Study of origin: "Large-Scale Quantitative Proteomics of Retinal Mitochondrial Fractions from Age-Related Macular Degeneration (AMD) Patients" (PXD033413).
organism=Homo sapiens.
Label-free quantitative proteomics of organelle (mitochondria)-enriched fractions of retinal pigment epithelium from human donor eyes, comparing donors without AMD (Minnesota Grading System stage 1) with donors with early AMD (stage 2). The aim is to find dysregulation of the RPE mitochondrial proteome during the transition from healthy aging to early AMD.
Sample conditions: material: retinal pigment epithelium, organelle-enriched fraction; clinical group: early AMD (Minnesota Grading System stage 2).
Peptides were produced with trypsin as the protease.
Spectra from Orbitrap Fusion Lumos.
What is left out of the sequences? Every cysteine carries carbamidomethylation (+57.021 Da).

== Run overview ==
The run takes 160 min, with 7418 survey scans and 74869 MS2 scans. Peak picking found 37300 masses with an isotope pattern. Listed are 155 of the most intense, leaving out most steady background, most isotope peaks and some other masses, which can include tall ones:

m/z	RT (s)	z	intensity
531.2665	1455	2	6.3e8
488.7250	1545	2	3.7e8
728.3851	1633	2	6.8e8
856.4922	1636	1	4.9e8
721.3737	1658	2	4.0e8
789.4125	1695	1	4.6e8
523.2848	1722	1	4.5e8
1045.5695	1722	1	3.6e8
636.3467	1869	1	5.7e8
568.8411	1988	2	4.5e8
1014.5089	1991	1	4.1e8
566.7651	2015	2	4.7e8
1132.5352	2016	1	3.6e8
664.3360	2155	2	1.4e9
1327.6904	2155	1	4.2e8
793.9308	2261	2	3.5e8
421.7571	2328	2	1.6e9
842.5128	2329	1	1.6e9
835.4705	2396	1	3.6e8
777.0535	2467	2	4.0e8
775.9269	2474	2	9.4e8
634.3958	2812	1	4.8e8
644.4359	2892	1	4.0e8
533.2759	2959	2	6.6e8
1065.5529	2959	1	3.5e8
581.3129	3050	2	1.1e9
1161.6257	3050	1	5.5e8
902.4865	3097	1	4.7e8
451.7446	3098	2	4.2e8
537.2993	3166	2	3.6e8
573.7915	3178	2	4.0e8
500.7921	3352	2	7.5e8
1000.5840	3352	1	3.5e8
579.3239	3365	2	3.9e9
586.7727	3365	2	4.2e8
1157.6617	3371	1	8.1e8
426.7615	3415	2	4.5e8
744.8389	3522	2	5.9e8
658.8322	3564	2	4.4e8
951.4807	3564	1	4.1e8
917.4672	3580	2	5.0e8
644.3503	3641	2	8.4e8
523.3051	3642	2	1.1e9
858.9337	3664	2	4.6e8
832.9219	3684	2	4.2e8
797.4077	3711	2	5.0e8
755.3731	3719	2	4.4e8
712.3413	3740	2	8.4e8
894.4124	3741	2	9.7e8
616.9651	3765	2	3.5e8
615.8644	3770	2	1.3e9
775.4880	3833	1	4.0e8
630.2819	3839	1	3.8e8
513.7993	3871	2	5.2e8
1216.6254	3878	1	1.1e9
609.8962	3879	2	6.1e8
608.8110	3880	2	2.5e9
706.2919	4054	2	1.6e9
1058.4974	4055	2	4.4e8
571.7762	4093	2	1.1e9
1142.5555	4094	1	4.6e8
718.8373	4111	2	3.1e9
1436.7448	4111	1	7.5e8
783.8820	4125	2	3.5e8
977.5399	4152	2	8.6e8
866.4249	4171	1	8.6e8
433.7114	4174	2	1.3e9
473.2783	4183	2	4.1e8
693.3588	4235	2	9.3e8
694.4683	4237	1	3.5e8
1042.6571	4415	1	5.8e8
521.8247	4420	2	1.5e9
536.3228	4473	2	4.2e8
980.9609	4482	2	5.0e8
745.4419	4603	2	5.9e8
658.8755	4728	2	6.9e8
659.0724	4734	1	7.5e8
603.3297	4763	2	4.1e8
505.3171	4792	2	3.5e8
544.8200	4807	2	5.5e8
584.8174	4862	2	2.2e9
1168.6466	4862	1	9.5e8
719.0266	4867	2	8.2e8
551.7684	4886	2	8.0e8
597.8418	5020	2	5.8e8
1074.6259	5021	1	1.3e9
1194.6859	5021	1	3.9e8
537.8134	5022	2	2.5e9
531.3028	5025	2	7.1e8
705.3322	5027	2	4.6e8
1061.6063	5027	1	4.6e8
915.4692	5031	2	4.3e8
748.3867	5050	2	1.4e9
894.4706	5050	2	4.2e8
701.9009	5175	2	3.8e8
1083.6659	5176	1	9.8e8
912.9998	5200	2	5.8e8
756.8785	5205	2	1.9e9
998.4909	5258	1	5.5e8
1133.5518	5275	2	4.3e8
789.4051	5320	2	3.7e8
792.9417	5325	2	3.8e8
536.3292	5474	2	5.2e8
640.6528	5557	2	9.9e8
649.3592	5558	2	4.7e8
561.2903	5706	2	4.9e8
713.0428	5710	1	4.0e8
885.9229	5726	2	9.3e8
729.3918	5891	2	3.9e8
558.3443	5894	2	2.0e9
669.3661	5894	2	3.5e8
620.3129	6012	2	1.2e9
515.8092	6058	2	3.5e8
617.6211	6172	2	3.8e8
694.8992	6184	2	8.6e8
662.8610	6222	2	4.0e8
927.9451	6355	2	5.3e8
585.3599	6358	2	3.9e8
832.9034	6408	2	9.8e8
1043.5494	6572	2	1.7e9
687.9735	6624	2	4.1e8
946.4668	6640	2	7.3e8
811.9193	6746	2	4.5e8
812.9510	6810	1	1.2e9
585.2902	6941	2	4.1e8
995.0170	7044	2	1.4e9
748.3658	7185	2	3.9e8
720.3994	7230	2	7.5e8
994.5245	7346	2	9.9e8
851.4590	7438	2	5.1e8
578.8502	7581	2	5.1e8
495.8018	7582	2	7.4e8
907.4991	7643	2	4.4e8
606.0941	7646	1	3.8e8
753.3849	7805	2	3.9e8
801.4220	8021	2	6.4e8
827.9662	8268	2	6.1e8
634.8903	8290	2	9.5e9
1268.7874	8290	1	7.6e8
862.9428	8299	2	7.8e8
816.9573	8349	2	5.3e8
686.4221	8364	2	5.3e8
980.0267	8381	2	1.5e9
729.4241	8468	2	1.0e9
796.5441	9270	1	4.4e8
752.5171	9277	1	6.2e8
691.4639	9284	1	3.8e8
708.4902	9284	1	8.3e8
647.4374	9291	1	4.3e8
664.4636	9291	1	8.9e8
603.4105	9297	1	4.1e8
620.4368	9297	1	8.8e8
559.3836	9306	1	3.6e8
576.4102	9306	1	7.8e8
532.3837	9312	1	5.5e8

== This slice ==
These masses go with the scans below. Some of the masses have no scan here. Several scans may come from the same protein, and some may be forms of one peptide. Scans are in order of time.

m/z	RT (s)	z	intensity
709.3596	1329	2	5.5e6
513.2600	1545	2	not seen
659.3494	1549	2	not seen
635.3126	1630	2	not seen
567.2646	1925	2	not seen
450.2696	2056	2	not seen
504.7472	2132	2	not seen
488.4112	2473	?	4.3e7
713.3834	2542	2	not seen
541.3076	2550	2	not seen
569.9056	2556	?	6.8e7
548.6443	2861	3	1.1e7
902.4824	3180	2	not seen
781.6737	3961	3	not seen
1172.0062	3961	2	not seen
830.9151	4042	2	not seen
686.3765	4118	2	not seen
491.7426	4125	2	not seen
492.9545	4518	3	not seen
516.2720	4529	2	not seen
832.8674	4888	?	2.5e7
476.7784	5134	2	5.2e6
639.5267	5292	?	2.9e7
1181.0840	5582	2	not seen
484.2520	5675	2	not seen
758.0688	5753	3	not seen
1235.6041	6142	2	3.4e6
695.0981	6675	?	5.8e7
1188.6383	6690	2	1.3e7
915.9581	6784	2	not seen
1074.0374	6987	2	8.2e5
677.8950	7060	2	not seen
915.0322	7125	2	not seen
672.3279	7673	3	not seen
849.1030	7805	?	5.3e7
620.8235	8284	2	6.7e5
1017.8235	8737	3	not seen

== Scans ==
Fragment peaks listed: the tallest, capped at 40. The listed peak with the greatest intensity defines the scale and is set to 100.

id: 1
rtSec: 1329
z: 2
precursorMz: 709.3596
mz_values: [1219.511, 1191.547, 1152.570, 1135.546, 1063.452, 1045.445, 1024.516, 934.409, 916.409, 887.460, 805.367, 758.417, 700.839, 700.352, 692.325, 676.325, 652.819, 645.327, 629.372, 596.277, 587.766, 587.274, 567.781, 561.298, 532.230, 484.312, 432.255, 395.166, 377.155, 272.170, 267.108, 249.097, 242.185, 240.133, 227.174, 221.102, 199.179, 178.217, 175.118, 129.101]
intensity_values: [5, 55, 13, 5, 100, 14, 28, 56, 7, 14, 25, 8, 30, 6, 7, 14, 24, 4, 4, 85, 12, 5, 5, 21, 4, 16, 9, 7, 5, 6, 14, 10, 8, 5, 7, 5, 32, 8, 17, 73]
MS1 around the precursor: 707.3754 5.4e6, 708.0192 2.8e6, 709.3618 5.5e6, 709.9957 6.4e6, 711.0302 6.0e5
Annotated peaks: 175.118 is y(1), 199.179 is a(2), 227.174 is b(2), 242.185 is int(LK), 432.255 is y(3), 484.312 is b(4), 532.230 is y(8) 2+, 561.298 is y(4), 587.274 is y(9)-H2O 2+, 587.766 is y(9)-NH3 2+, 596.277 is y(9) 2+, 652.819 is y(10) 2+, 676.325 is y(5), 700.352 is precursor-H2O 2+, 805.367 is y(6), 934.409 is y(7), 1045.445 is y(8)-H2O, 1063.452 is y(8), 1191.547 is y(9)
Plausible peptides:
1. LLKEEEDEKER: 99%
Probable second peptide in the scan: EHQHEEIQNVR (2+, m/z 709.84): 267.108 is b(2), 395.166 is b(3), 629.372 is y(5), 758.417 is y(6), 887.460 is y(7), 1024.516 is y(8), 1152.570 is y(9)

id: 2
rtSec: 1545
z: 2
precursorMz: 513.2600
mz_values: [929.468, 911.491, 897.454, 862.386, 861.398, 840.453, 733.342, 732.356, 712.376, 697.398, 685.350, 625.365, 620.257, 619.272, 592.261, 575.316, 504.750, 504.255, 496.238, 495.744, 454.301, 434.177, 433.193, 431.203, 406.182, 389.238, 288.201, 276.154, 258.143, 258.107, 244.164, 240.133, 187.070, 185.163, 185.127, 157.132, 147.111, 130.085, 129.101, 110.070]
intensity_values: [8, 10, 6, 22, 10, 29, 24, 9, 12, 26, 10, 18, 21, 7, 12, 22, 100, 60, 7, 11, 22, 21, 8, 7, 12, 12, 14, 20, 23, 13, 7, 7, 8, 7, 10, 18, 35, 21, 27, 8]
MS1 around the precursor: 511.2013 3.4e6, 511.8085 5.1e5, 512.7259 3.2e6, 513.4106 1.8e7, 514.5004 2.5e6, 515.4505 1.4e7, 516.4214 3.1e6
Annotated peaks: 110.070 is imm. H, 129.101 is y(1)-H2O, 130.085 is y(1)-NH3, 147.111 is y(1), 258.143 is y(2)-H2O, 276.154 is y(2), 389.238 is y(3), 431.203 is b(7)-H2O 2+, 433.193 is b(4)-H2O, 434.177 is b(4)-NH3, 504.255 is precursor-H2O 2+, 504.750 is precursor-NH3 2+, 575.316 is y(4), 619.272 is b(5)-H2O, 620.257 is b(5)-NH3, 712.376 is y(5), 732.356 is b(6)-H2O, 733.342 is b(6)-NH3, 861.398 is b(7)-H2O, 862.386 is b(7)-NH3, 897.454 is y(7)
Plausible peptides:
1. QGQHWLEK: 99%
Probable second peptide in the scan: LASQGNPPLK (2+, m/z 512.79): 185.127 is b(2), 454.301 is y(4), 625.365 is y(6), 840.453 is y(8), 911.491 is y(9)

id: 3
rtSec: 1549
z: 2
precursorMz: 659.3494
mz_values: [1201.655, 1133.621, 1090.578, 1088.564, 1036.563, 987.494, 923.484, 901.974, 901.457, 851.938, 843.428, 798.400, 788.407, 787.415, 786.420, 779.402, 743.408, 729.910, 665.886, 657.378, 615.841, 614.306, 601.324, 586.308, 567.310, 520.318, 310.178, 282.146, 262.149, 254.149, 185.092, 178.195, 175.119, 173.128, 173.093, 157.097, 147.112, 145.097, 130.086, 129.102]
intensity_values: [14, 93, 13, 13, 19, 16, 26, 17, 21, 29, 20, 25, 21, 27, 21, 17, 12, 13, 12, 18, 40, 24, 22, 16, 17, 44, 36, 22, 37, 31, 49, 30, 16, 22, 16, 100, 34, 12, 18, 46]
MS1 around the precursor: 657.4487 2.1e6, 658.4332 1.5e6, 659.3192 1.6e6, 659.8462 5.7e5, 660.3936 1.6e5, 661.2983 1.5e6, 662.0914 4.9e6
Annotated peaks: 129.102 is y(1)-H2O, 130.086 is y(1)-NH3, 147.112 is y(1), 157.097 is a(2), 185.092 is b(2), 254.149 is a(3), 282.146 is b(3), 310.178 is y(2), 520.318 is y(4), 567.310 is y(9) 2+, 586.308 is b(10) 2+, 614.306 is int(PLHEH), 615.841 is y(10) 2+, 657.378 is y(5), 786.420 is y(6), 798.400 is b(7), 923.484 is y(7), 1036.563 is y(8), 1133.621 is y(9)
Plausible peptides:
1. SPPLHEHPLYK: 99%

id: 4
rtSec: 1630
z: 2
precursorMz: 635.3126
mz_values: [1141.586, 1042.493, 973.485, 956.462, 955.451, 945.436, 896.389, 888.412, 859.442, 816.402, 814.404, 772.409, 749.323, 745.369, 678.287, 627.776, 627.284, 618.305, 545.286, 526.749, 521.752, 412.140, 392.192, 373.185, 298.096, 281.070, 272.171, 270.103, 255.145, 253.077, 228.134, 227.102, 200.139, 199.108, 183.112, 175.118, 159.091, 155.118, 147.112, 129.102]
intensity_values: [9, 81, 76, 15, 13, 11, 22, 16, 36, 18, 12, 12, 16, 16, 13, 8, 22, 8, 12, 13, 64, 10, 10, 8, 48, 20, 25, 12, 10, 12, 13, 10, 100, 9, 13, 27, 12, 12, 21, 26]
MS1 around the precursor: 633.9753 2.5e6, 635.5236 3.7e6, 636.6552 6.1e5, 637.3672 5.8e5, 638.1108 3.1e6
Annotated peaks: 129.102 is y(1)-H2O, 147.112 is y(1), 200.139 is a(2), 228.134 is b(2), 373.185 is y(6) 2+, 521.752 is y(9) 2+, 678.287 is int(PEAHQD), 745.369 is y(6), 816.402 is y(7), 945.436 is y(8), 1042.493 is y(9)
Plausible peptides:
1. NIPEAHQDAFK: 99%
Probable second peptide in the scan: CHNSNICIPR (2+, m/z 635.79): 175.118 is y(1), 272.171 is y(2), 298.096 is b(2), 412.140 is b(3), 545.286 is y(4), 772.409 is y(6), 859.442 is y(7), 973.485 is y(8)

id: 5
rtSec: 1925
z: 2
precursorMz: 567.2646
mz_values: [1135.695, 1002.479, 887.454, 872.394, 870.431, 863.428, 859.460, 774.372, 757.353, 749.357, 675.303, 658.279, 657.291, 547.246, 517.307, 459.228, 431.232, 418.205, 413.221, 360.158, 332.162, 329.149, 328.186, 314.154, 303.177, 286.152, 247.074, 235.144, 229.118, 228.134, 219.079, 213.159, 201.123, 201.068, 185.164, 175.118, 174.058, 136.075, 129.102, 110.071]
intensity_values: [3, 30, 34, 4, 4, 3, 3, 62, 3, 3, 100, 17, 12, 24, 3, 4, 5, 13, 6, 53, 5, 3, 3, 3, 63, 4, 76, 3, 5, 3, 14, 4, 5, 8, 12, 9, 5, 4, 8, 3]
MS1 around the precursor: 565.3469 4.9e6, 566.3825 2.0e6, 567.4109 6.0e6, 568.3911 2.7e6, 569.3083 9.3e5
Annotated peaks: 175.118 is y(1), 185.164 is int(LV-CO), 201.123 is int(DL-CO), 213.159 is int(LV), 219.079 is a(2), 228.134 is int(VQ), 229.118 is int(DL), 247.074 is b(2), 286.152 is y(2)-NH3, 303.177 is y(2), 328.186 is int(DLV), 329.149 is y(5)-H2O 2+, 332.162 is a(3), 360.158 is b(3), 418.205 is y(3), 431.232 is a(4), 459.228 is b(4), 547.246 is y(4), 657.291 is y(5)-H2O, 658.279 is y(5)-NH3, 675.303 is y(5), 774.372 is y(6), 870.431 is y(7)-NH3, 887.454 is y(7), 1002.479 is y(8)
Plausible peptides:
1. MDLVQEDQR: 99%

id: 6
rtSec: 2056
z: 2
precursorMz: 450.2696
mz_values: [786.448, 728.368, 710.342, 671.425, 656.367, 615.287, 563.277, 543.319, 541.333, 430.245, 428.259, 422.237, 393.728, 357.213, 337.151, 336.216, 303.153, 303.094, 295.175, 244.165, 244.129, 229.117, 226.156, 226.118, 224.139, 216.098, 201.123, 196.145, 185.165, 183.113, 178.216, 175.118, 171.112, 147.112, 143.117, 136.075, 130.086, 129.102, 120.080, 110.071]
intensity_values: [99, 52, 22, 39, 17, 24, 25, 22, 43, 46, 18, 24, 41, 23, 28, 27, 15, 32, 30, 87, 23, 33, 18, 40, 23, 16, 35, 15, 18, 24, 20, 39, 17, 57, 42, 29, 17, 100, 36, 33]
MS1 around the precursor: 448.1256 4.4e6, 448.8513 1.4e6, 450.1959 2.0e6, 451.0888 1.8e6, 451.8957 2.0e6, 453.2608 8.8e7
Annotated peaks: 129.102 is y(1)-H2O, 130.086 is y(1)-NH3, 147.112 is y(1), 201.123 is a(2), 226.156 is y(2)-H2O, 229.117 is b(2), 244.129 is int(DK), 244.165 is y(2), 336.216 is y(5) 2+, 357.213 is b(3), 393.728 is y(6) 2+, 430.245 is y(3), 543.319 is y(4), 656.367 is b(5), 671.425 is y(5), 786.448 is y(6)
Plausible peptides:
1. LDKIWPK: 50%
2. IDKIWPK: 50%

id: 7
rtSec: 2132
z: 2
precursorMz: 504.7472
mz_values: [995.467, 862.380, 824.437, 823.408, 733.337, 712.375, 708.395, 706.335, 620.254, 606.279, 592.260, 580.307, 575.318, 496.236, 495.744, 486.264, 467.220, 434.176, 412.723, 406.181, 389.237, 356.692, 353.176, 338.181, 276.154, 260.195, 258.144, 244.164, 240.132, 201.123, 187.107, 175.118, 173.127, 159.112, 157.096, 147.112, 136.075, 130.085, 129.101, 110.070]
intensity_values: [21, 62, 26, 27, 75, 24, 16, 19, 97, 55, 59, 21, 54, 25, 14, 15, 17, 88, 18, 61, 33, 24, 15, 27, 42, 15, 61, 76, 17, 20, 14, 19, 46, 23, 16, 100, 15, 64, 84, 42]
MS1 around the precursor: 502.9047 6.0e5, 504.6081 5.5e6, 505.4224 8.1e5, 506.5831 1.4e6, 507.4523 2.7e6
Compared with scan 2, the neutral mass is about 17.03 Da lighter. Shared peaks include scan 2's y(1), y(2), y(3), y(4) and y(5).
Annotated peaks: 110.070 is imm. H, 129.101 is y(1)-H2O, 130.085 is y(1)-NH3, 147.112 is y(1), 258.144 is y(2)-H2O, 276.154 is y(2), 356.692 is y(5) 2+, 389.237 is y(3), 406.181 is a(4), 434.176 is b(4), 495.744 is precursor-H2O 2+, 496.236 is precursor-NH3 2+, 575.318 is y(4), 592.260 is a(5), 620.254 is b(5), 712.375 is y(5), 733.337 is b(6), 823.408 is y(6)-NH3, 862.380 is b(7)
Plausible peptides:
1. (pyro)-QGQHWLEK: 99%

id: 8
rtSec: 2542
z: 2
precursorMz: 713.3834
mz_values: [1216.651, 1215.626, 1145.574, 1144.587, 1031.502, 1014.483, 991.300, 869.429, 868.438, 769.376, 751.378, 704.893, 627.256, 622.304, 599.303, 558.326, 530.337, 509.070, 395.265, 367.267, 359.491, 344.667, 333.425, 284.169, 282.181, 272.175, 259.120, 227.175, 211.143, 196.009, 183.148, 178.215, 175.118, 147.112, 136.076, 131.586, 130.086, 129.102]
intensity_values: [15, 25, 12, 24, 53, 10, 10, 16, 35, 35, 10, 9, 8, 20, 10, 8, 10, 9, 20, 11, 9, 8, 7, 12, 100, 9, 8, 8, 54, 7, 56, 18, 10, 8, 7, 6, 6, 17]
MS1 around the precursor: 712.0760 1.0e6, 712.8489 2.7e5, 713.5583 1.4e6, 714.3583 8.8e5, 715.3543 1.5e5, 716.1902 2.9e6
Annotated peaks: 129.102 is y(1)-H2O, 130.086 is y(1)-NH3, 136.076 is imm. Y, 147.112 is y(1), 183.148 is a(2), 211.143 is b(2), 282.181 is b(3), 284.169 is y(2), 367.267 is a(4), 395.265 is b(4), 558.326 is b(5), 599.303 is y(10)-H2O 2+, 622.304 is y(5), 769.376 is y(6), 868.438 is y(7), 1014.483 is y(8)-NH3, 1031.502 is y(8), 1144.587 is y(9), 1215.626 is y(10)
Plausible peptides:
1. PLALYVFSHNHK: 99%

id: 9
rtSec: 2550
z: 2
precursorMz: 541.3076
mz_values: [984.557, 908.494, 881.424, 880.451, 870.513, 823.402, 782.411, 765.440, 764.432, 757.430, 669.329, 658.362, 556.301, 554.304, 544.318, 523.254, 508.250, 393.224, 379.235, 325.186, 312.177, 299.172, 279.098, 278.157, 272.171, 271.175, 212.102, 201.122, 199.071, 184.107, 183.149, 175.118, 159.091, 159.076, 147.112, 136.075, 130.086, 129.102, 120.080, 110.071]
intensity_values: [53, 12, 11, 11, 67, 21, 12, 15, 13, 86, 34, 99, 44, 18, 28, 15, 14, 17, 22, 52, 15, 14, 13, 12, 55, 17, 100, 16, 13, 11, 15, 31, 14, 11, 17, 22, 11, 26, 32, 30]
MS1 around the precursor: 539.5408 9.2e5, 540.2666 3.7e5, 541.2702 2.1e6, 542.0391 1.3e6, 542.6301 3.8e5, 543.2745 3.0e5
Annotated peaks: 175.118 is y(1), 184.107 is a(2), 212.102 is b(2), 299.172 is int(GLQ), 325.186 is b(3), 544.318 is y(5), 658.362 is y(6), 757.430 is y(7), 870.513 is y(8), 984.557 is y(9)
Plausible peptides:
1. PNLVNGLQAR: 99%

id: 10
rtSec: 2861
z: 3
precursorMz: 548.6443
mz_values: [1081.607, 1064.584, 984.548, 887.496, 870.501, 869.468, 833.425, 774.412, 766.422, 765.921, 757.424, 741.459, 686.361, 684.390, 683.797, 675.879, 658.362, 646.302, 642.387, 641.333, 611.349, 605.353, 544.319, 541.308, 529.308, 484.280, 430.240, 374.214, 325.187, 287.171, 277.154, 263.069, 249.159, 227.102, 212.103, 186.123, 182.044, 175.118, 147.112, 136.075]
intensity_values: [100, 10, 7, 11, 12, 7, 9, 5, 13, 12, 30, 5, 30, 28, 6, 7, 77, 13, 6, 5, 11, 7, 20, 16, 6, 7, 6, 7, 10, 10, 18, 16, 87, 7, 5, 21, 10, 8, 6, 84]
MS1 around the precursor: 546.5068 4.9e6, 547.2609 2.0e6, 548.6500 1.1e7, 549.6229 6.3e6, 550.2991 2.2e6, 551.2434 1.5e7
Compared with scan 9, this peptide measures about 562.31 Da heavier. The peaks in common include that scan's y(1), y(5), y(6), y(7) and y(9). Moved by the same mass: scan 9's b(2) to 774.412 (b(7) here), b(3) to 887.496 (b(8) here).
Annotated peaks: 136.075 is imm. Y, 175.118 is y(1), 186.123 is int(GK), 212.103 is int(PN), 249.159 is a(2), 277.154 is b(2), 287.171 is int(TGK), 325.187 is int(PNL), 374.214 is y(3), 541.308 is y(10) 2+, 544.319 is y(5), 605.353 is y(11) 2+, 641.333 is y(6)-NH3, 658.362 is y(6), 675.879 is y(13)-NH3 2+, 684.390 is y(13) 2+, 757.424 is y(7), 765.921 is y(14) 2+, 766.422 is y(14) 2+ M+1, 774.412 is b(7), 887.496 is b(8), 984.548 is y(9), 1064.584 is y(10)-NH3, 1081.607 is y(10)
Plausible peptides:
1. LYTGKPNLVNGLQAR: 99%

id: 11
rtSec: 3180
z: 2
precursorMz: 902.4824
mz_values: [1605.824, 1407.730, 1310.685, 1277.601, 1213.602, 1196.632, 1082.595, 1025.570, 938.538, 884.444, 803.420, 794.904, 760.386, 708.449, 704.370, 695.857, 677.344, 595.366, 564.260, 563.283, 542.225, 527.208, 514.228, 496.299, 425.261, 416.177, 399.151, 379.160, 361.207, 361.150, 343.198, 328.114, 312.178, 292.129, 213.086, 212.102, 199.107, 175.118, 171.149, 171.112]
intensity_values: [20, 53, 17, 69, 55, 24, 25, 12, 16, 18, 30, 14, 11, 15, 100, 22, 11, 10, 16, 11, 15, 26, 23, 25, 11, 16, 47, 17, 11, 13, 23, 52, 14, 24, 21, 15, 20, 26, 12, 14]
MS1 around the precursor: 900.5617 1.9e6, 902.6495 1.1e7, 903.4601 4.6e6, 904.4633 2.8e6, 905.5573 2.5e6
Annotated peaks: 171.112 is int(VA), 171.149 is a(2), 175.118 is y(1), 199.107 is int(PT), 212.102 is int(PN), 312.178 is y(2), 425.261 is y(3), 496.299 is y(4), 595.366 is y(5), 695.857 is y(13)-NH3 2+, 704.370 is y(13) 2+, 708.449 is y(6), 794.904 is y(15)-NH3 2+, 803.420 is y(15) 2+, 938.538 is y(8), 1025.570 is y(9), 1082.595 is y(10), 1196.632 is y(11), 1310.685 is y(12), 1407.730 is y(13), 1605.824 is y(15)
Plausible peptides:
1. VVPTPNNGSTELVALHR: 99%

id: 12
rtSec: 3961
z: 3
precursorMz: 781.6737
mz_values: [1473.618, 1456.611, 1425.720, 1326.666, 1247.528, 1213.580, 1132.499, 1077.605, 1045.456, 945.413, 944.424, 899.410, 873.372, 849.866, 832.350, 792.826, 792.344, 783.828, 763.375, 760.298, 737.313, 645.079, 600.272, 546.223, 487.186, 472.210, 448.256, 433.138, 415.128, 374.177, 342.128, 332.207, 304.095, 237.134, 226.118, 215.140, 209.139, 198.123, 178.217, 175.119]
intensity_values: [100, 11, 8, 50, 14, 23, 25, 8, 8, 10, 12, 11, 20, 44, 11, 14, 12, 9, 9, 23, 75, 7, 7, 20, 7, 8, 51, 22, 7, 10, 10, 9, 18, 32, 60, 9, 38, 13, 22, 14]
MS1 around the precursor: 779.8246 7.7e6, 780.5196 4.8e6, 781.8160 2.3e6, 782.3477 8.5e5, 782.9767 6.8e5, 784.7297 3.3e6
Annotated peaks: 175.119 is y(1), 198.123 is int(PQ-CO), 226.118 is int(PQ), 304.095 is b(3), 342.128 is int(PED), 374.177 is int(MEL), 415.128 is b(4)-H2O, 433.138 is b(4), 472.210 is y(3), 546.223 is b(5), 600.272 is y(4), 737.313 is y(12) 2+, 760.298 is y(5), 792.344 is y(13)-H2O 2+, 792.826 is y(13)-NH3 2+, 849.866 is y(14) 2+, 873.372 is y(6), 899.410 is y(15) 2+, 944.424 is y(7), 1045.456 is y(8), 1132.499 is y(9), 1247.528 is y(10), 1456.611 is y(12)-NH3, 1473.618 is y(12)
Plausible peptides:
1. DGMELVPQPEDSTAICQCHR: 99%

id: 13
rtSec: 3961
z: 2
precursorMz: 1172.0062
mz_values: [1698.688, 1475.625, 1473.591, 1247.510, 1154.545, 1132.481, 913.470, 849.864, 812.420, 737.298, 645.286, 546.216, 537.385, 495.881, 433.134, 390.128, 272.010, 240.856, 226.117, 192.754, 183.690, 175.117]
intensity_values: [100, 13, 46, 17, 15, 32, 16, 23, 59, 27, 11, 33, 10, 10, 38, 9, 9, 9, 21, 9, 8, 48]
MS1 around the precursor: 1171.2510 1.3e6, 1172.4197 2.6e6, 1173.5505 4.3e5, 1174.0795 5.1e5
Same neutral mass as scan 12, in a different charge state and at about the same time. Recurring here: that scan's b(4), b(5), y(1), y(9), y(10) and y(14) 2+.
Annotated peaks: 175.117 is y(1), 433.134 is b(4), 546.216 is b(5), 645.286 is b(6), 849.864 is y(14) 2+, 1132.481 is y(9), 1247.510 is y(10)
Plausible peptides:
1. DGMELVPQPEDSTAICQCHR: 90%

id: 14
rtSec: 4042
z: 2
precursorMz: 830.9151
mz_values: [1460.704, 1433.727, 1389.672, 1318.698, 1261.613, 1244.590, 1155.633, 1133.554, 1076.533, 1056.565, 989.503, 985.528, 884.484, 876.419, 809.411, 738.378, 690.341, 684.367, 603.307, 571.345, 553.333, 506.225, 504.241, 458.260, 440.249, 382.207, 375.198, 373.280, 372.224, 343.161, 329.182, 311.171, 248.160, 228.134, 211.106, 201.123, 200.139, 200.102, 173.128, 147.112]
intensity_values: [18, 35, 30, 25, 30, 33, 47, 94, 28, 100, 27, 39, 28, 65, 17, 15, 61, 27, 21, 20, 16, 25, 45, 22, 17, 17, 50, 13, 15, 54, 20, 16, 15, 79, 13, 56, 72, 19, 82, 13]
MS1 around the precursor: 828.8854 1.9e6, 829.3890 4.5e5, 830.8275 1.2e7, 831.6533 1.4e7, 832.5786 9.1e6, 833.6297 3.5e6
Annotated peaks: 147.112 is y(1), 173.128 is a(2), 200.102 is int(AQ), 201.123 is b(2), 311.171 is b(4)-H2O, 329.182 is b(4), 343.161 is int(VEGG), 375.198 is y(4), 382.207 is b(5)-H2O, 504.241 is y(5), 603.307 is y(6), 690.341 is y(7), 876.419 is y(8), 989.503 is y(9), 1076.533 is y(10), 1133.554 is y(11), 1244.590 is y(12)-NH3, 1261.613 is y(12), 1389.672 is y(14), 1460.704 is y(15)
Plausible peptides:
1. SLAGAQGSLWSVEGGNK: 99%

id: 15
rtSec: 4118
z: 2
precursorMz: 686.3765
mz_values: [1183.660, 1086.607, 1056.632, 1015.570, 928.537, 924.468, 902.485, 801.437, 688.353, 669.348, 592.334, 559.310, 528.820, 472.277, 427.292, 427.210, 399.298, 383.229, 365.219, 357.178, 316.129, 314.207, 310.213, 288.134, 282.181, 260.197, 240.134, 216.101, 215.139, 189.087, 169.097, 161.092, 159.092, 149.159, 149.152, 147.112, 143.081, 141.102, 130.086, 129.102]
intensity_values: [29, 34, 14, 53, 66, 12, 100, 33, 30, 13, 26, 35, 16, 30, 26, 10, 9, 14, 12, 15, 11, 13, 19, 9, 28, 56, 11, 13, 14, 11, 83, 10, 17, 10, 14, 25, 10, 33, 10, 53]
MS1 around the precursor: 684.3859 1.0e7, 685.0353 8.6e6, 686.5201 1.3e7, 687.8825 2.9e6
Annotated peaks: 129.102 is y(1)-H2O, 130.086 is y(1)-NH3, 141.102 is int(PA-CO), 147.112 is y(1), 161.092 is a(2), 169.097 is int(PA), 189.087 is b(2), 215.139 is int(IT), 260.197 is y(2), 282.181 is int(PAI), 357.178 is b(4), 383.229 is int(TPAI), 472.277 is y(4), 559.310 is y(5), 592.334 is y(11) 2+, 688.353 is y(6), 801.437 is y(7), 902.485 is y(8), 1015.570 is y(9), 1086.607 is y(10), 1183.660 is y(11)
Plausible peptides:
1. STPAITLESPDIK: 90%

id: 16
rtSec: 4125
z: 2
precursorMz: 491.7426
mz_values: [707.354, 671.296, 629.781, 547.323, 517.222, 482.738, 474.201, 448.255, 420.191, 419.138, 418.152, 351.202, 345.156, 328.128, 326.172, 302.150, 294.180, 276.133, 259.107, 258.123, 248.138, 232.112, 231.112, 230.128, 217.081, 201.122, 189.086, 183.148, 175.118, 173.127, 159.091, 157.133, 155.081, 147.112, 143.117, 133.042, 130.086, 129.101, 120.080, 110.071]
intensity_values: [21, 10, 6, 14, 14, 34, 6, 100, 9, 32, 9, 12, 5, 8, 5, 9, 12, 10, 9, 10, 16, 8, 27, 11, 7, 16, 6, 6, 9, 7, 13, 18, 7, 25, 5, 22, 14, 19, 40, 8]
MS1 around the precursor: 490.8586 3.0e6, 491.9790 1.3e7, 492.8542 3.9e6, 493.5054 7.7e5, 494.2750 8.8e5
Annotated peaks: 120.080 is imm. F, 129.101 is y(1)-H2O, 130.086 is y(1)-NH3, 133.042 is imm. C(cam), 147.112 is y(1), 155.081 is int(PG), 248.138 is a(2), 258.123 is b(2)-H2O, 259.107 is b(2)-NH3, 276.133 is b(2), 294.180 is y(2), 302.150 is int(PGF), 351.202 is y(3), 418.152 is b(3)-H2O, 419.138 is b(3)-NH3, 448.255 is y(4), 482.738 is precursor-H2O 2+, 517.222 is b(4)-H2O, 547.323 is y(5), 671.296 is b(6)-H2O, 707.354 is y(6)
Plausible peptides:
1. QFCVPGFK: 99%

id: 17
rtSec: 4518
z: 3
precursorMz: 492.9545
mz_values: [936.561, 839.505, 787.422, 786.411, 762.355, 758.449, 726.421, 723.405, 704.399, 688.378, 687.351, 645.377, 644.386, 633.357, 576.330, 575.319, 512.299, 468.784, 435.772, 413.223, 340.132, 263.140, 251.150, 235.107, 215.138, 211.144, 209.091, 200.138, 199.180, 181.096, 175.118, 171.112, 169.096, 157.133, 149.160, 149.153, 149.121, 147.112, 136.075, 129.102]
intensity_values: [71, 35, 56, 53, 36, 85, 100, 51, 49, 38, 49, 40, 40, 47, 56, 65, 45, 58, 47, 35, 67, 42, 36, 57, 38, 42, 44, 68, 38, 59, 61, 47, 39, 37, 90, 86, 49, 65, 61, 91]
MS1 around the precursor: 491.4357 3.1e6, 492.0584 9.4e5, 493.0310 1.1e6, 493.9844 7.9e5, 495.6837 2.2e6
Annotated peaks: 175.118 is y(1), 468.784 is y(8) 2+, 512.299 is y(4), 726.421 is y(6), 839.505 is y(7), 936.561 is y(8)
Plausible peptides:
1. ADLAVAPLTITHVR: 90%

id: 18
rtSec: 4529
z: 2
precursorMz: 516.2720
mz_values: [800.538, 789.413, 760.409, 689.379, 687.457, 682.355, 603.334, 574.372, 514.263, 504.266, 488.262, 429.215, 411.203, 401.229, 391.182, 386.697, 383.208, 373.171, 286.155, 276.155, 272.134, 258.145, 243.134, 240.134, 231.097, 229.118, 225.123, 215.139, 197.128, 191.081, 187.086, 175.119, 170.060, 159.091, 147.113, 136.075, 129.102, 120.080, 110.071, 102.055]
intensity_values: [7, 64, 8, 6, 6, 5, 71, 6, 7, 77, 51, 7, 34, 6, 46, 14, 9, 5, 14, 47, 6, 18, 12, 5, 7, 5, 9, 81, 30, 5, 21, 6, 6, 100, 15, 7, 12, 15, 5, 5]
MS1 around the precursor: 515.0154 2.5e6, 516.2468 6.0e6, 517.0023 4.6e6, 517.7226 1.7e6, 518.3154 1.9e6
Annotated peaks: 102.055 is a(1), 129.102 is y(1)-H2O, 147.113 is y(1), 159.091 is imm. W, 215.139 is a(2), 225.123 is b(2)-H2O, 229.118 is int(ID), 243.134 is b(2), 258.145 is y(2)-H2O, 276.155 is y(2), 286.155 is int(WV), 373.171 is y(3)-H2O, 386.697 is y(6)-NH3 2+, 391.182 is y(3), 411.203 is b(3)-H2O, 429.215 is b(3), 504.266 is y(4), 514.263 is int(WVID), 603.334 is y(5), 789.413 is y(6)
Plausible peptides:
1. ELWVIDEK: 99%

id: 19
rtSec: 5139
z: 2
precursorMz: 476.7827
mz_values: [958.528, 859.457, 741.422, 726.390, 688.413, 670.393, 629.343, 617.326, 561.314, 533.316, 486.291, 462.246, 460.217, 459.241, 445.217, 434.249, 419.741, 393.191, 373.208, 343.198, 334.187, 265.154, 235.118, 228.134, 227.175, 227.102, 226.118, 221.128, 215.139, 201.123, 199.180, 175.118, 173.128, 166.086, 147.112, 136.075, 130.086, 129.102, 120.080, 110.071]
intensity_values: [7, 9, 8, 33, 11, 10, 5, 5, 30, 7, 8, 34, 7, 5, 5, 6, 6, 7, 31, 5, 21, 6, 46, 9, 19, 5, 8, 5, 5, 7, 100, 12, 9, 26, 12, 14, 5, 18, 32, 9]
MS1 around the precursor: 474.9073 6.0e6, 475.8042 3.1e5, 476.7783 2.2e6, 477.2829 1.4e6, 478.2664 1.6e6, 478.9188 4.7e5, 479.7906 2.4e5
Annotated peaks: 110.071 is imm. H, 120.080 is imm. F, 166.086 is y(1), 199.180 is a(2), 227.175 is b(2), 228.134 is int(VQ), 235.118 is int(PH), 265.154 is y(2), 334.187 is int(PHV), 462.246 is int(PHVQ), 561.314 is int(PHVQV), 629.343 is y(5), 688.413 is b(6), 726.390 is y(6)
Plausible peptides:
1. LIPHVQVF: 95%

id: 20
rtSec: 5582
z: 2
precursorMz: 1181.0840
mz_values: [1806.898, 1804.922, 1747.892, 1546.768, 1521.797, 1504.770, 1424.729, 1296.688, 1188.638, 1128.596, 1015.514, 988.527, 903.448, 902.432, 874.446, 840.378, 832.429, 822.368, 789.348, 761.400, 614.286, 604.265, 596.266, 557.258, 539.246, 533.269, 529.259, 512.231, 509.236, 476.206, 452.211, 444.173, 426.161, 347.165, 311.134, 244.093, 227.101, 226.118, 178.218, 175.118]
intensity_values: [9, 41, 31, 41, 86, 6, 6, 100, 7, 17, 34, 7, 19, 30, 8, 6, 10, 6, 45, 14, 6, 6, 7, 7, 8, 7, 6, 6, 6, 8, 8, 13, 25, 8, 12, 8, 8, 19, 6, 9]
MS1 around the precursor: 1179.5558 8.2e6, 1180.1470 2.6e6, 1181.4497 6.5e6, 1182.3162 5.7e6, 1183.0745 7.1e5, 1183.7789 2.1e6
Annotated peaks: 175.118 is y(1), 226.118 is int(PQ), 227.101 is int(PE), 244.093 is int(QD), 311.134 is b(3)-H2O, 347.165 is y(3), 426.161 is b(4)-H2O, 444.173 is b(4), 452.211 is int(PEPQ), 476.206 is y(4), 529.259 is a(5), 539.246 is b(5)-H2O, 557.258 is b(5), 596.266 is b(6)-H2O, 604.265 is y(5), 614.286 is b(6), 761.400 is y(14) 2+, 789.348 is y(7), 822.368 is b(8)-H2O, 840.378 is b(8), 874.446 is y(16) 2+, 902.432 is y(8), 1015.514 is y(9), 1128.596 is y(10), 1296.688 is y(12), 1424.729 is y(13), 1504.770 is y(14)-NH3, 1521.797 is y(14), 1747.892 is y(16), 1804.922 is y(17)
Plausible peptides:
1. EAQDLGPEPQPALLLGQQEGDR: 99%

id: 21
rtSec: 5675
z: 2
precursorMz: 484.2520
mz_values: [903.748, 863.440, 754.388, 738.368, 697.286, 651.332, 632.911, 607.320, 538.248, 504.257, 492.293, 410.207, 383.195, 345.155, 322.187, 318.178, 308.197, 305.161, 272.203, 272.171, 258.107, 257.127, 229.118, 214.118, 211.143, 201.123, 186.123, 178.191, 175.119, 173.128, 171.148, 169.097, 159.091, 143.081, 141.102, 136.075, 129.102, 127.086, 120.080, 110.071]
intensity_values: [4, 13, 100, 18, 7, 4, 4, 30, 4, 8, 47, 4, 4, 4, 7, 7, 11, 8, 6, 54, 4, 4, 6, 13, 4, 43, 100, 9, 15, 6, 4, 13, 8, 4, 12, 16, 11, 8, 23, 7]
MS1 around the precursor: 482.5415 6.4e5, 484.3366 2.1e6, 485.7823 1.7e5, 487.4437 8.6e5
Annotated peaks: 120.080 is imm. F, 175.119 is y(1), 186.123 is a(2), 214.118 is b(2), 305.161 is y(2)-NH3, 322.187 is y(2), 492.293 is y(4), 607.320 is y(5), 754.388 is y(6)
Plausible peptides:
1. NVFDGIFR: 99%

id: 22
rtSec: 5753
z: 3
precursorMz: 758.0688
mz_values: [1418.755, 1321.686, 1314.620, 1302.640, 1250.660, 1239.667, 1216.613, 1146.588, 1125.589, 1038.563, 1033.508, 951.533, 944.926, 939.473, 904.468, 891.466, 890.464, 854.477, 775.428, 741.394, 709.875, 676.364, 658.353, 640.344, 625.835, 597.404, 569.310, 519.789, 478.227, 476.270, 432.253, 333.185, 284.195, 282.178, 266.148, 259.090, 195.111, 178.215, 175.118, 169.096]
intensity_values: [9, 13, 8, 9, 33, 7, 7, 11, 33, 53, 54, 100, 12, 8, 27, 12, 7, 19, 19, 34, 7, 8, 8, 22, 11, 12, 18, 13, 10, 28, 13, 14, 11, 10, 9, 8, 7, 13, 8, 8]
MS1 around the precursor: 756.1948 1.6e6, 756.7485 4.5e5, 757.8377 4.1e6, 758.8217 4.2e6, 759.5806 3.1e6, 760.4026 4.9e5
Annotated peaks: -
Plausible peptides: none found

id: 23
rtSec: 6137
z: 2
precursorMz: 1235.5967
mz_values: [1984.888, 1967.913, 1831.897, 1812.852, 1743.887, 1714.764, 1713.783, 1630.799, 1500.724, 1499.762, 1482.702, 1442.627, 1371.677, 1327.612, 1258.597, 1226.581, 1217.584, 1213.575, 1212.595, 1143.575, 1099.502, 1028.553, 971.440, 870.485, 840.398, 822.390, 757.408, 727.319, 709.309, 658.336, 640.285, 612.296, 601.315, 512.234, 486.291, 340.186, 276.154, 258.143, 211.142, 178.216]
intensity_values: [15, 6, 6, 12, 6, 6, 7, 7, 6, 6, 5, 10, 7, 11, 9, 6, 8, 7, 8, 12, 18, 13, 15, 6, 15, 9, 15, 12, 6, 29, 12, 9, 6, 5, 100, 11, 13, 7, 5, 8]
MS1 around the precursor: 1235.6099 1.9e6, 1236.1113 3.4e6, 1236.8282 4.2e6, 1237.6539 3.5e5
Annotated peaks: 211.142 is int(PL), 258.143 is y(2)-H2O, 276.154 is y(2), 340.186 is int(PLE), 486.291 is y(4), 601.315 is y(5), 640.285 is b(6), 658.336 is y(6), 709.309 is b(7)-H2O, 727.319 is b(7), 757.408 is y(7), 822.390 is b(8)-H2O, 840.398 is b(8), 870.485 is y(8), 971.440 is b(9), 1028.553 is y(10), 1099.502 is b(10), 1143.575 is y(11), 1212.595 is b(11), 1226.581 is precursor-H2O 2+, 1258.597 is y(12), 1327.612 is b(12), 1371.677 is y(13), 1442.627 is b(13), 1482.702 is y(14)-NH3, 1499.762 is y(14), 1630.799 is y(15), 1713.783 is b(16), 1743.887 is y(16), 1812.852 is b(17), 1967.913 is b(19)-NH3, 1984.888 is b(19)
Plausible peptides:
1. ALASCHSLMQLDDGTLVGDPLEK: 99%

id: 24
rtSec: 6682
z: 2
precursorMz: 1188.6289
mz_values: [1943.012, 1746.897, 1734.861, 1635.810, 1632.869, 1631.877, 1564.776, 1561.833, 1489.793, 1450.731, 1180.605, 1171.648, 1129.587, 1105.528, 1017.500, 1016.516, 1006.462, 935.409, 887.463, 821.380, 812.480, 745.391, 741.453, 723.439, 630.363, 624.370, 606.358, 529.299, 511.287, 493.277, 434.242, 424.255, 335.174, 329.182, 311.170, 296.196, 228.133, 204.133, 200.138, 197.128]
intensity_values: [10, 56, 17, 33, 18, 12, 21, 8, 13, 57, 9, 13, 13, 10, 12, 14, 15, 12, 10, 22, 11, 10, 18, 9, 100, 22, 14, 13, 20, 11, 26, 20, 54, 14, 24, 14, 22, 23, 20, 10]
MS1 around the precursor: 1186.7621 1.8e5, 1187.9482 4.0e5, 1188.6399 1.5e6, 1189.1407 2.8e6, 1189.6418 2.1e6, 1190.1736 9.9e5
Annotated peaks: 197.128 is int(PV), 200.138 is a(2), 204.133 is y(2), 228.133 is b(2), 296.196 is int(PVV), 311.170 is b(3)-H2O, 329.182 is b(3), 335.174 is y(3), 424.255 is b(4)-H2O, 434.242 is y(4), 511.287 is b(5)-H2O, 529.299 is b(5), 624.370 is b(6)-H2O, 630.363 is y(6), 723.439 is b(7)-H2O, 741.453 is b(7), 745.391 is y(7), 812.480 is b(8), 887.463 is y(9), 1016.516 is y(10), 1129.587 is y(11), 1450.731 is y(14), 1489.793 is b(14), 1564.776 is y(15), 1631.877 is b(16), 1632.869 is b(16) M+1, 1635.810 is y(16), 1734.861 is y(17), 1746.897 is b(17), 1943.012 is b(19)
Plausible peptides:
1. NITLSLVANPSHLEAADPVVMGK: 99%

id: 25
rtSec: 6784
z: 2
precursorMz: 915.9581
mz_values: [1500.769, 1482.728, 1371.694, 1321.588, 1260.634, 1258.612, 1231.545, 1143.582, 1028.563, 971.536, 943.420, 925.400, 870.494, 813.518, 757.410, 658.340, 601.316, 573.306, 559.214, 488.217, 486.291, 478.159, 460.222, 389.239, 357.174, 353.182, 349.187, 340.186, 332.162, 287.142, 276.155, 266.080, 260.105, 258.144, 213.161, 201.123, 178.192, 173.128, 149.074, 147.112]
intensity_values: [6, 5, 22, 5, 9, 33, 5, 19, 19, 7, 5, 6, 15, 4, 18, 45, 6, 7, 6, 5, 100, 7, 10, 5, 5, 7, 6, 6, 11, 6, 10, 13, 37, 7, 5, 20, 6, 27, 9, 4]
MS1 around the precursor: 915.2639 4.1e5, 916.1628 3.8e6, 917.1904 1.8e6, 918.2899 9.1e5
Against scan 23, this peptide measures about 639.28 Da lighter. Recurring here: that scan's y(5), y(6), y(7), y(8), y(10), y(11), y(12) and y(13). Moved by the same mass: scan 23's b(8) to 201.123 (b(2) here), b(9) to 332.162 (b(3) here), b(10) to 460.222 (b(4) here), b(11) to 573.306 (b(5) here).
Annotated peaks: 147.112 is y(1), 173.128 is a(2), 201.123 is b(2), 213.161 is int(LV), 258.144 is y(2)-H2O, 260.105 is int(MQ), 276.155 is y(2), 332.162 is b(3), 340.186 is int(PLE), 357.174 is int(QLD), 389.239 is y(3), 460.222 is b(4), 486.291 is y(4), 488.217 is int(MQLD), 573.306 is b(5), 601.316 is y(5), 658.340 is y(6), 757.410 is y(7), 870.494 is y(8), 943.420 is b(9)-H2O, 971.536 is y(9), 1028.563 is y(10), 1143.582 is y(11), 1258.612 is y(12), 1371.694 is y(13), 1482.728 is y(14)-NH3
Plausible peptides:
1. SLMQLDDGTLVGDPLEK: 99%

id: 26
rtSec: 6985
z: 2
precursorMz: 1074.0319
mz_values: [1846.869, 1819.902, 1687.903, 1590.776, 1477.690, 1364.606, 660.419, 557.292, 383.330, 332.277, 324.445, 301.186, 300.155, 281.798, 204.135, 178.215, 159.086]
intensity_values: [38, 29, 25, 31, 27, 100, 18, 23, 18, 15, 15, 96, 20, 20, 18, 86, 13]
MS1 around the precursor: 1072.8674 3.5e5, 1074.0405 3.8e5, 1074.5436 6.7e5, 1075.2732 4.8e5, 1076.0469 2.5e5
Annotated peaks: 204.135 is y(2), 300.155 is int(LGE), 301.186 is y(3), 557.292 is b(6), 1364.606 is y(13), 1477.690 is y(14), 1590.776 is y(15), 1846.869 is b(18)
Plausible peptides:
1. SGLGELILPENEPGSSIMPGK with a sodium ion in place of a proton (+21.982 Da); the site is not settled: 40%

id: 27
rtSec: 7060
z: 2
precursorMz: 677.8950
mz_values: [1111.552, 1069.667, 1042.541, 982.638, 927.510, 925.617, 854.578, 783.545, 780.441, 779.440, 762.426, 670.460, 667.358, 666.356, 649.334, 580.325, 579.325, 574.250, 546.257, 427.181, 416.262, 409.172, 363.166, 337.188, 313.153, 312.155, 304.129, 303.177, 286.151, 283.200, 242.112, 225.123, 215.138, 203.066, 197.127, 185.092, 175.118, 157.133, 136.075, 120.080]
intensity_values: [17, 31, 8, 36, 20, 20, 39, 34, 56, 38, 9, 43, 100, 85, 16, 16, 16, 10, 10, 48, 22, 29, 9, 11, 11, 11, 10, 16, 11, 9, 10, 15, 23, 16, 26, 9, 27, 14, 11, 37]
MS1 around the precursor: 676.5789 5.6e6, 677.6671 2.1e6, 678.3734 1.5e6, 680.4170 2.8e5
Annotated peaks: 175.118 is y(1), 242.112 is int(GPS), 670.460 is y(6), 783.545 is y(7), 854.578 is y(8), 925.617 is y(9), 982.638 is y(10), 1069.667 is y(11)
Plausible peptides:
1. MGPSGAALGVLILR: 99%

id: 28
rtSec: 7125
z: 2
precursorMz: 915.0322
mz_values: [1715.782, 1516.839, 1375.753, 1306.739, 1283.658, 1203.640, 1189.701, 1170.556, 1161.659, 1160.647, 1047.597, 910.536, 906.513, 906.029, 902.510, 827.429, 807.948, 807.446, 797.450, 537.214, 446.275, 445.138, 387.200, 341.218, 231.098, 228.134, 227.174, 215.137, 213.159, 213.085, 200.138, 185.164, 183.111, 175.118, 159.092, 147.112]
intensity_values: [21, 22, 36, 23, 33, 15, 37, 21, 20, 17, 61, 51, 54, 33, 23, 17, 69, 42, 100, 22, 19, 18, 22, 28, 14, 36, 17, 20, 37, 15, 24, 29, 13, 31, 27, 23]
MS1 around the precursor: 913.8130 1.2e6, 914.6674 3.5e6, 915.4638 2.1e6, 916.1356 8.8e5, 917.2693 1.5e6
Annotated peaks: 175.118 is y(1), 185.164 is int(VL-CO), 200.138 is a(2), 213.085 is int(PD), 213.159 is int(VL), 227.174 is int(LL), 228.134 is b(2), 341.218 is b(3), 387.200 is y(3), 797.450 is y(7), 902.510 is b(8)-NH3, 906.029 is precursor-H2O 2+, 906.513 is precursor-NH3 2+, 910.536 is y(8), 1047.597 is y(9), 1375.753 is y(12)
Plausible peptides:
1. QVLLSQLHLPTVLPDR: 99%

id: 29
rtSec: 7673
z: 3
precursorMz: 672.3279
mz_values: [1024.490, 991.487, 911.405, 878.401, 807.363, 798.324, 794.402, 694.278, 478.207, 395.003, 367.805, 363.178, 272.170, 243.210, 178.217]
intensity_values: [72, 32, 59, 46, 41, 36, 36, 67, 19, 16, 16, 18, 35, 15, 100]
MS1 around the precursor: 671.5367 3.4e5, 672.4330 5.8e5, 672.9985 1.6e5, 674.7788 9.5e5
Annotated peaks: 363.178 is y(3), 478.207 is y(4), 694.278 is y(6), 798.324 is b(7), 807.363 is y(7), 878.401 is y(8), 911.405 is b(8), 991.487 is y(9), 1024.490 is b(9)
Plausible peptides:
1. VAHMM(ox)PDILLALTDDMGR: 45%
2. VAHM(ox)MPDILLALTDDMGR: 45%

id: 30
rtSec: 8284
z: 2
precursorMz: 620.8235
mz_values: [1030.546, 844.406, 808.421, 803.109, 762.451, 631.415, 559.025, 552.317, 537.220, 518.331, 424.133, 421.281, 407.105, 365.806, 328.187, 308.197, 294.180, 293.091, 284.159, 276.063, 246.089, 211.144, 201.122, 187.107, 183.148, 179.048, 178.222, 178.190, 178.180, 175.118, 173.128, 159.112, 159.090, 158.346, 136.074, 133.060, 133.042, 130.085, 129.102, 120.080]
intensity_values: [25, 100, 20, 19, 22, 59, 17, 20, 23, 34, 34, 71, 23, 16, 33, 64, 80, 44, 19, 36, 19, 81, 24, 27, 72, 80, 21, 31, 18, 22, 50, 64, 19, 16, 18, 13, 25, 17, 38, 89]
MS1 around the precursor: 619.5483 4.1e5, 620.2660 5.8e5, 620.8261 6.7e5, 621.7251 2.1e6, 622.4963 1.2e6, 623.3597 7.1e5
Annotated peaks: 133.042 is imm. C(cam), 159.112 is a(2), 179.048 is y(1), 187.107 is b(2), 276.063 is y(2)-NH3, 284.159 is b(3), 293.091 is y(2), 308.197 is int(PLP), 407.105 is y(3)-NH3, 421.281 is int(LPPL), 424.133 is y(3), 518.331 is int(PLPPL), 537.220 is y(4), 552.317 is int(PPLIM), 631.415 is int(PLPPLI), 844.406 is y(7)
Plausible peptides:
1. SVPLPPLIMNC: 99%

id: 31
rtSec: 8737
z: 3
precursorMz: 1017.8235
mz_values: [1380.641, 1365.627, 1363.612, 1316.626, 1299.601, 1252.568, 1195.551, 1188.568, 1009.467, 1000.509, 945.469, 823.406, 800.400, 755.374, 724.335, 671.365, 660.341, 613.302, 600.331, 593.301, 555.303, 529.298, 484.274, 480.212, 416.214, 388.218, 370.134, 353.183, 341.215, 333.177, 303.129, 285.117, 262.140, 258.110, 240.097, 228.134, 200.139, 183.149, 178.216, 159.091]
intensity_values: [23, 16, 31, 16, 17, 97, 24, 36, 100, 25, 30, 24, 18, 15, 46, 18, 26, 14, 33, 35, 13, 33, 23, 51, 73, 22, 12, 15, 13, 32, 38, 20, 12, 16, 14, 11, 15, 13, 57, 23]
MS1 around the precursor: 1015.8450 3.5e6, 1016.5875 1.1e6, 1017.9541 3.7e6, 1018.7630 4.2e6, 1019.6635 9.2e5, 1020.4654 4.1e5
Annotated peaks: 159.091 is imm. W, 200.139 is int(NL-CO), 228.134 is int(NL), 240.097 is int(EQ-H2O), 258.110 is int(EQ), 262.140 is y(2), 285.117 is b(3)-H2O, 303.129 is b(3), 333.177 is y(3), 388.218 is a(4), 416.214 is b(4), 480.212 is y(4), 529.298 is b(5), 593.301 is y(5), 600.331 is b(6), 660.341 is y(6)-CH4SO, 671.365 is b(7), 724.335 is y(6), 823.406 is y(7), 945.469 is y(9)-CH4SO, 1009.467 is y(9), 1188.568 is y(11)-CH4SO, 1195.551 is y(10), 1252.568 is y(11), 1316.626 is y(12)-CH4SO, 1363.612 is y(12)-NH3, 1380.641 is y(12)
Plausible peptides:
1. STNLLAAETASLEEQLQGWGEVMLM(ox)ADK: 99%

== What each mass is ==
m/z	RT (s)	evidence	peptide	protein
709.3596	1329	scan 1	LLKEEEDEKER	MFAP3L
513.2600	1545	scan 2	QGQHWLEK	SEC11A
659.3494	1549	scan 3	SPPLHEHPLYK	MRPL37
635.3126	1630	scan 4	NIPEAHQDAFK	YME1L1
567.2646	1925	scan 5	MDLVQEDQR	RRAGA (or a close relative)
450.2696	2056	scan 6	LDKIWPK (I or L uncertain)	ATP2B2 (or a close relative)
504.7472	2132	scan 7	(pyro)-QGQHWLEK	SEC11A
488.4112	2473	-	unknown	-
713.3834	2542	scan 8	PLALYVFSHNHK	ALDH3A2
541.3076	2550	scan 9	PNLVNGLQAR	ERG28
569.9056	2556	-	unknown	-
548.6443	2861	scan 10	LYTGKPNLVNGLQAR	ERG28
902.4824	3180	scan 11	VVPTPNNGSTELVALHR	ATP13A1
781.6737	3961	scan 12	DGMELVPQPEDSTAICQCHR	POGLUT3
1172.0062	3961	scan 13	DGMELVPQPEDSTAICQCHR	POGLUT3
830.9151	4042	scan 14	SLAGAQGSLWSVEGGNK	PCYOX1L
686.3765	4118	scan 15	STPAITLESPDIK	CYB5R3
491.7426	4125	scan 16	QFCVPGFK	SLC44A2
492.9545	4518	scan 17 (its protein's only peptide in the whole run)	ADLAVAPLTITHVR	GRIK3 (rests on one peptide)
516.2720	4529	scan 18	ELWVIDEK	ETFDH
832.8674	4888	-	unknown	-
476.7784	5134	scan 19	LIPHVQVF	ATP13A1
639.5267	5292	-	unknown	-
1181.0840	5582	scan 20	EAQDLGPEPQPALLLGQQEGDR	SMPD2
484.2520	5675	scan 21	NVFDGIFR	ATP2B2
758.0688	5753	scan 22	unknown	-
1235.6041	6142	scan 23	ALASCHSLMQLDDGTLVGDPLEK	ATP13A1
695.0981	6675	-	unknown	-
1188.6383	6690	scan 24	NITLSLVANPSHLEAADPVVMGK	OGDH
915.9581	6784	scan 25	SLMQLDDGTLVGDPLEK	ATP13A1
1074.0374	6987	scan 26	SGLGELILPENEPGSSIMPGK, carrying a sodium ion in place of a proton (+21.982 Da) at an undetermined site (only a guess)	FH, if the peptide is right
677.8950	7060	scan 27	MGPSGAALGVLILR	STK11IP
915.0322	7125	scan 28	QVLLSQLHLPTVLPDR	PIGQ
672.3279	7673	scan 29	VAHMM(ox)PDILLALTDDMGR (site uncertain)	LRAT
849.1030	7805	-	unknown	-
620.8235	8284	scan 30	SVPLPPLIMNC	MFAP3L
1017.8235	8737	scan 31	STNLLAAETASLEEQLQGWGEVMLM(ox)ADK	ARL6IP1

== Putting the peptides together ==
- Scans 1 and 30: 2 peptides of Microfibrillar-associated protein 3-like (MFAP3L, O75121). These scans cover residues 87-97 and 240-250 of its 409 residues.
- Scans 6 and 21: 2 peptides of Plasma membrane calcium-transporting ATPase 2 (ATP2B2, Q01814). These scans cover residues 778-784 and 1021-1028 of its 1243 residues. 1 of the peptides could also come from a close relative.
- Scans 9 and 10: 2 peptides of Ergosterol biosynthetic protein 28 homolog (ERG28, Q9UKR5). These scans cover residues 37-51 of its 140 residues.
- Scans 11, 19, 23 and 25: 4 peptides of Endoplasmic reticulum transmembrane helix translocase (ATP13A1, Q9HD20). These scans cover residues 144-160, 570-592 and 830-837 of its 1204 residues.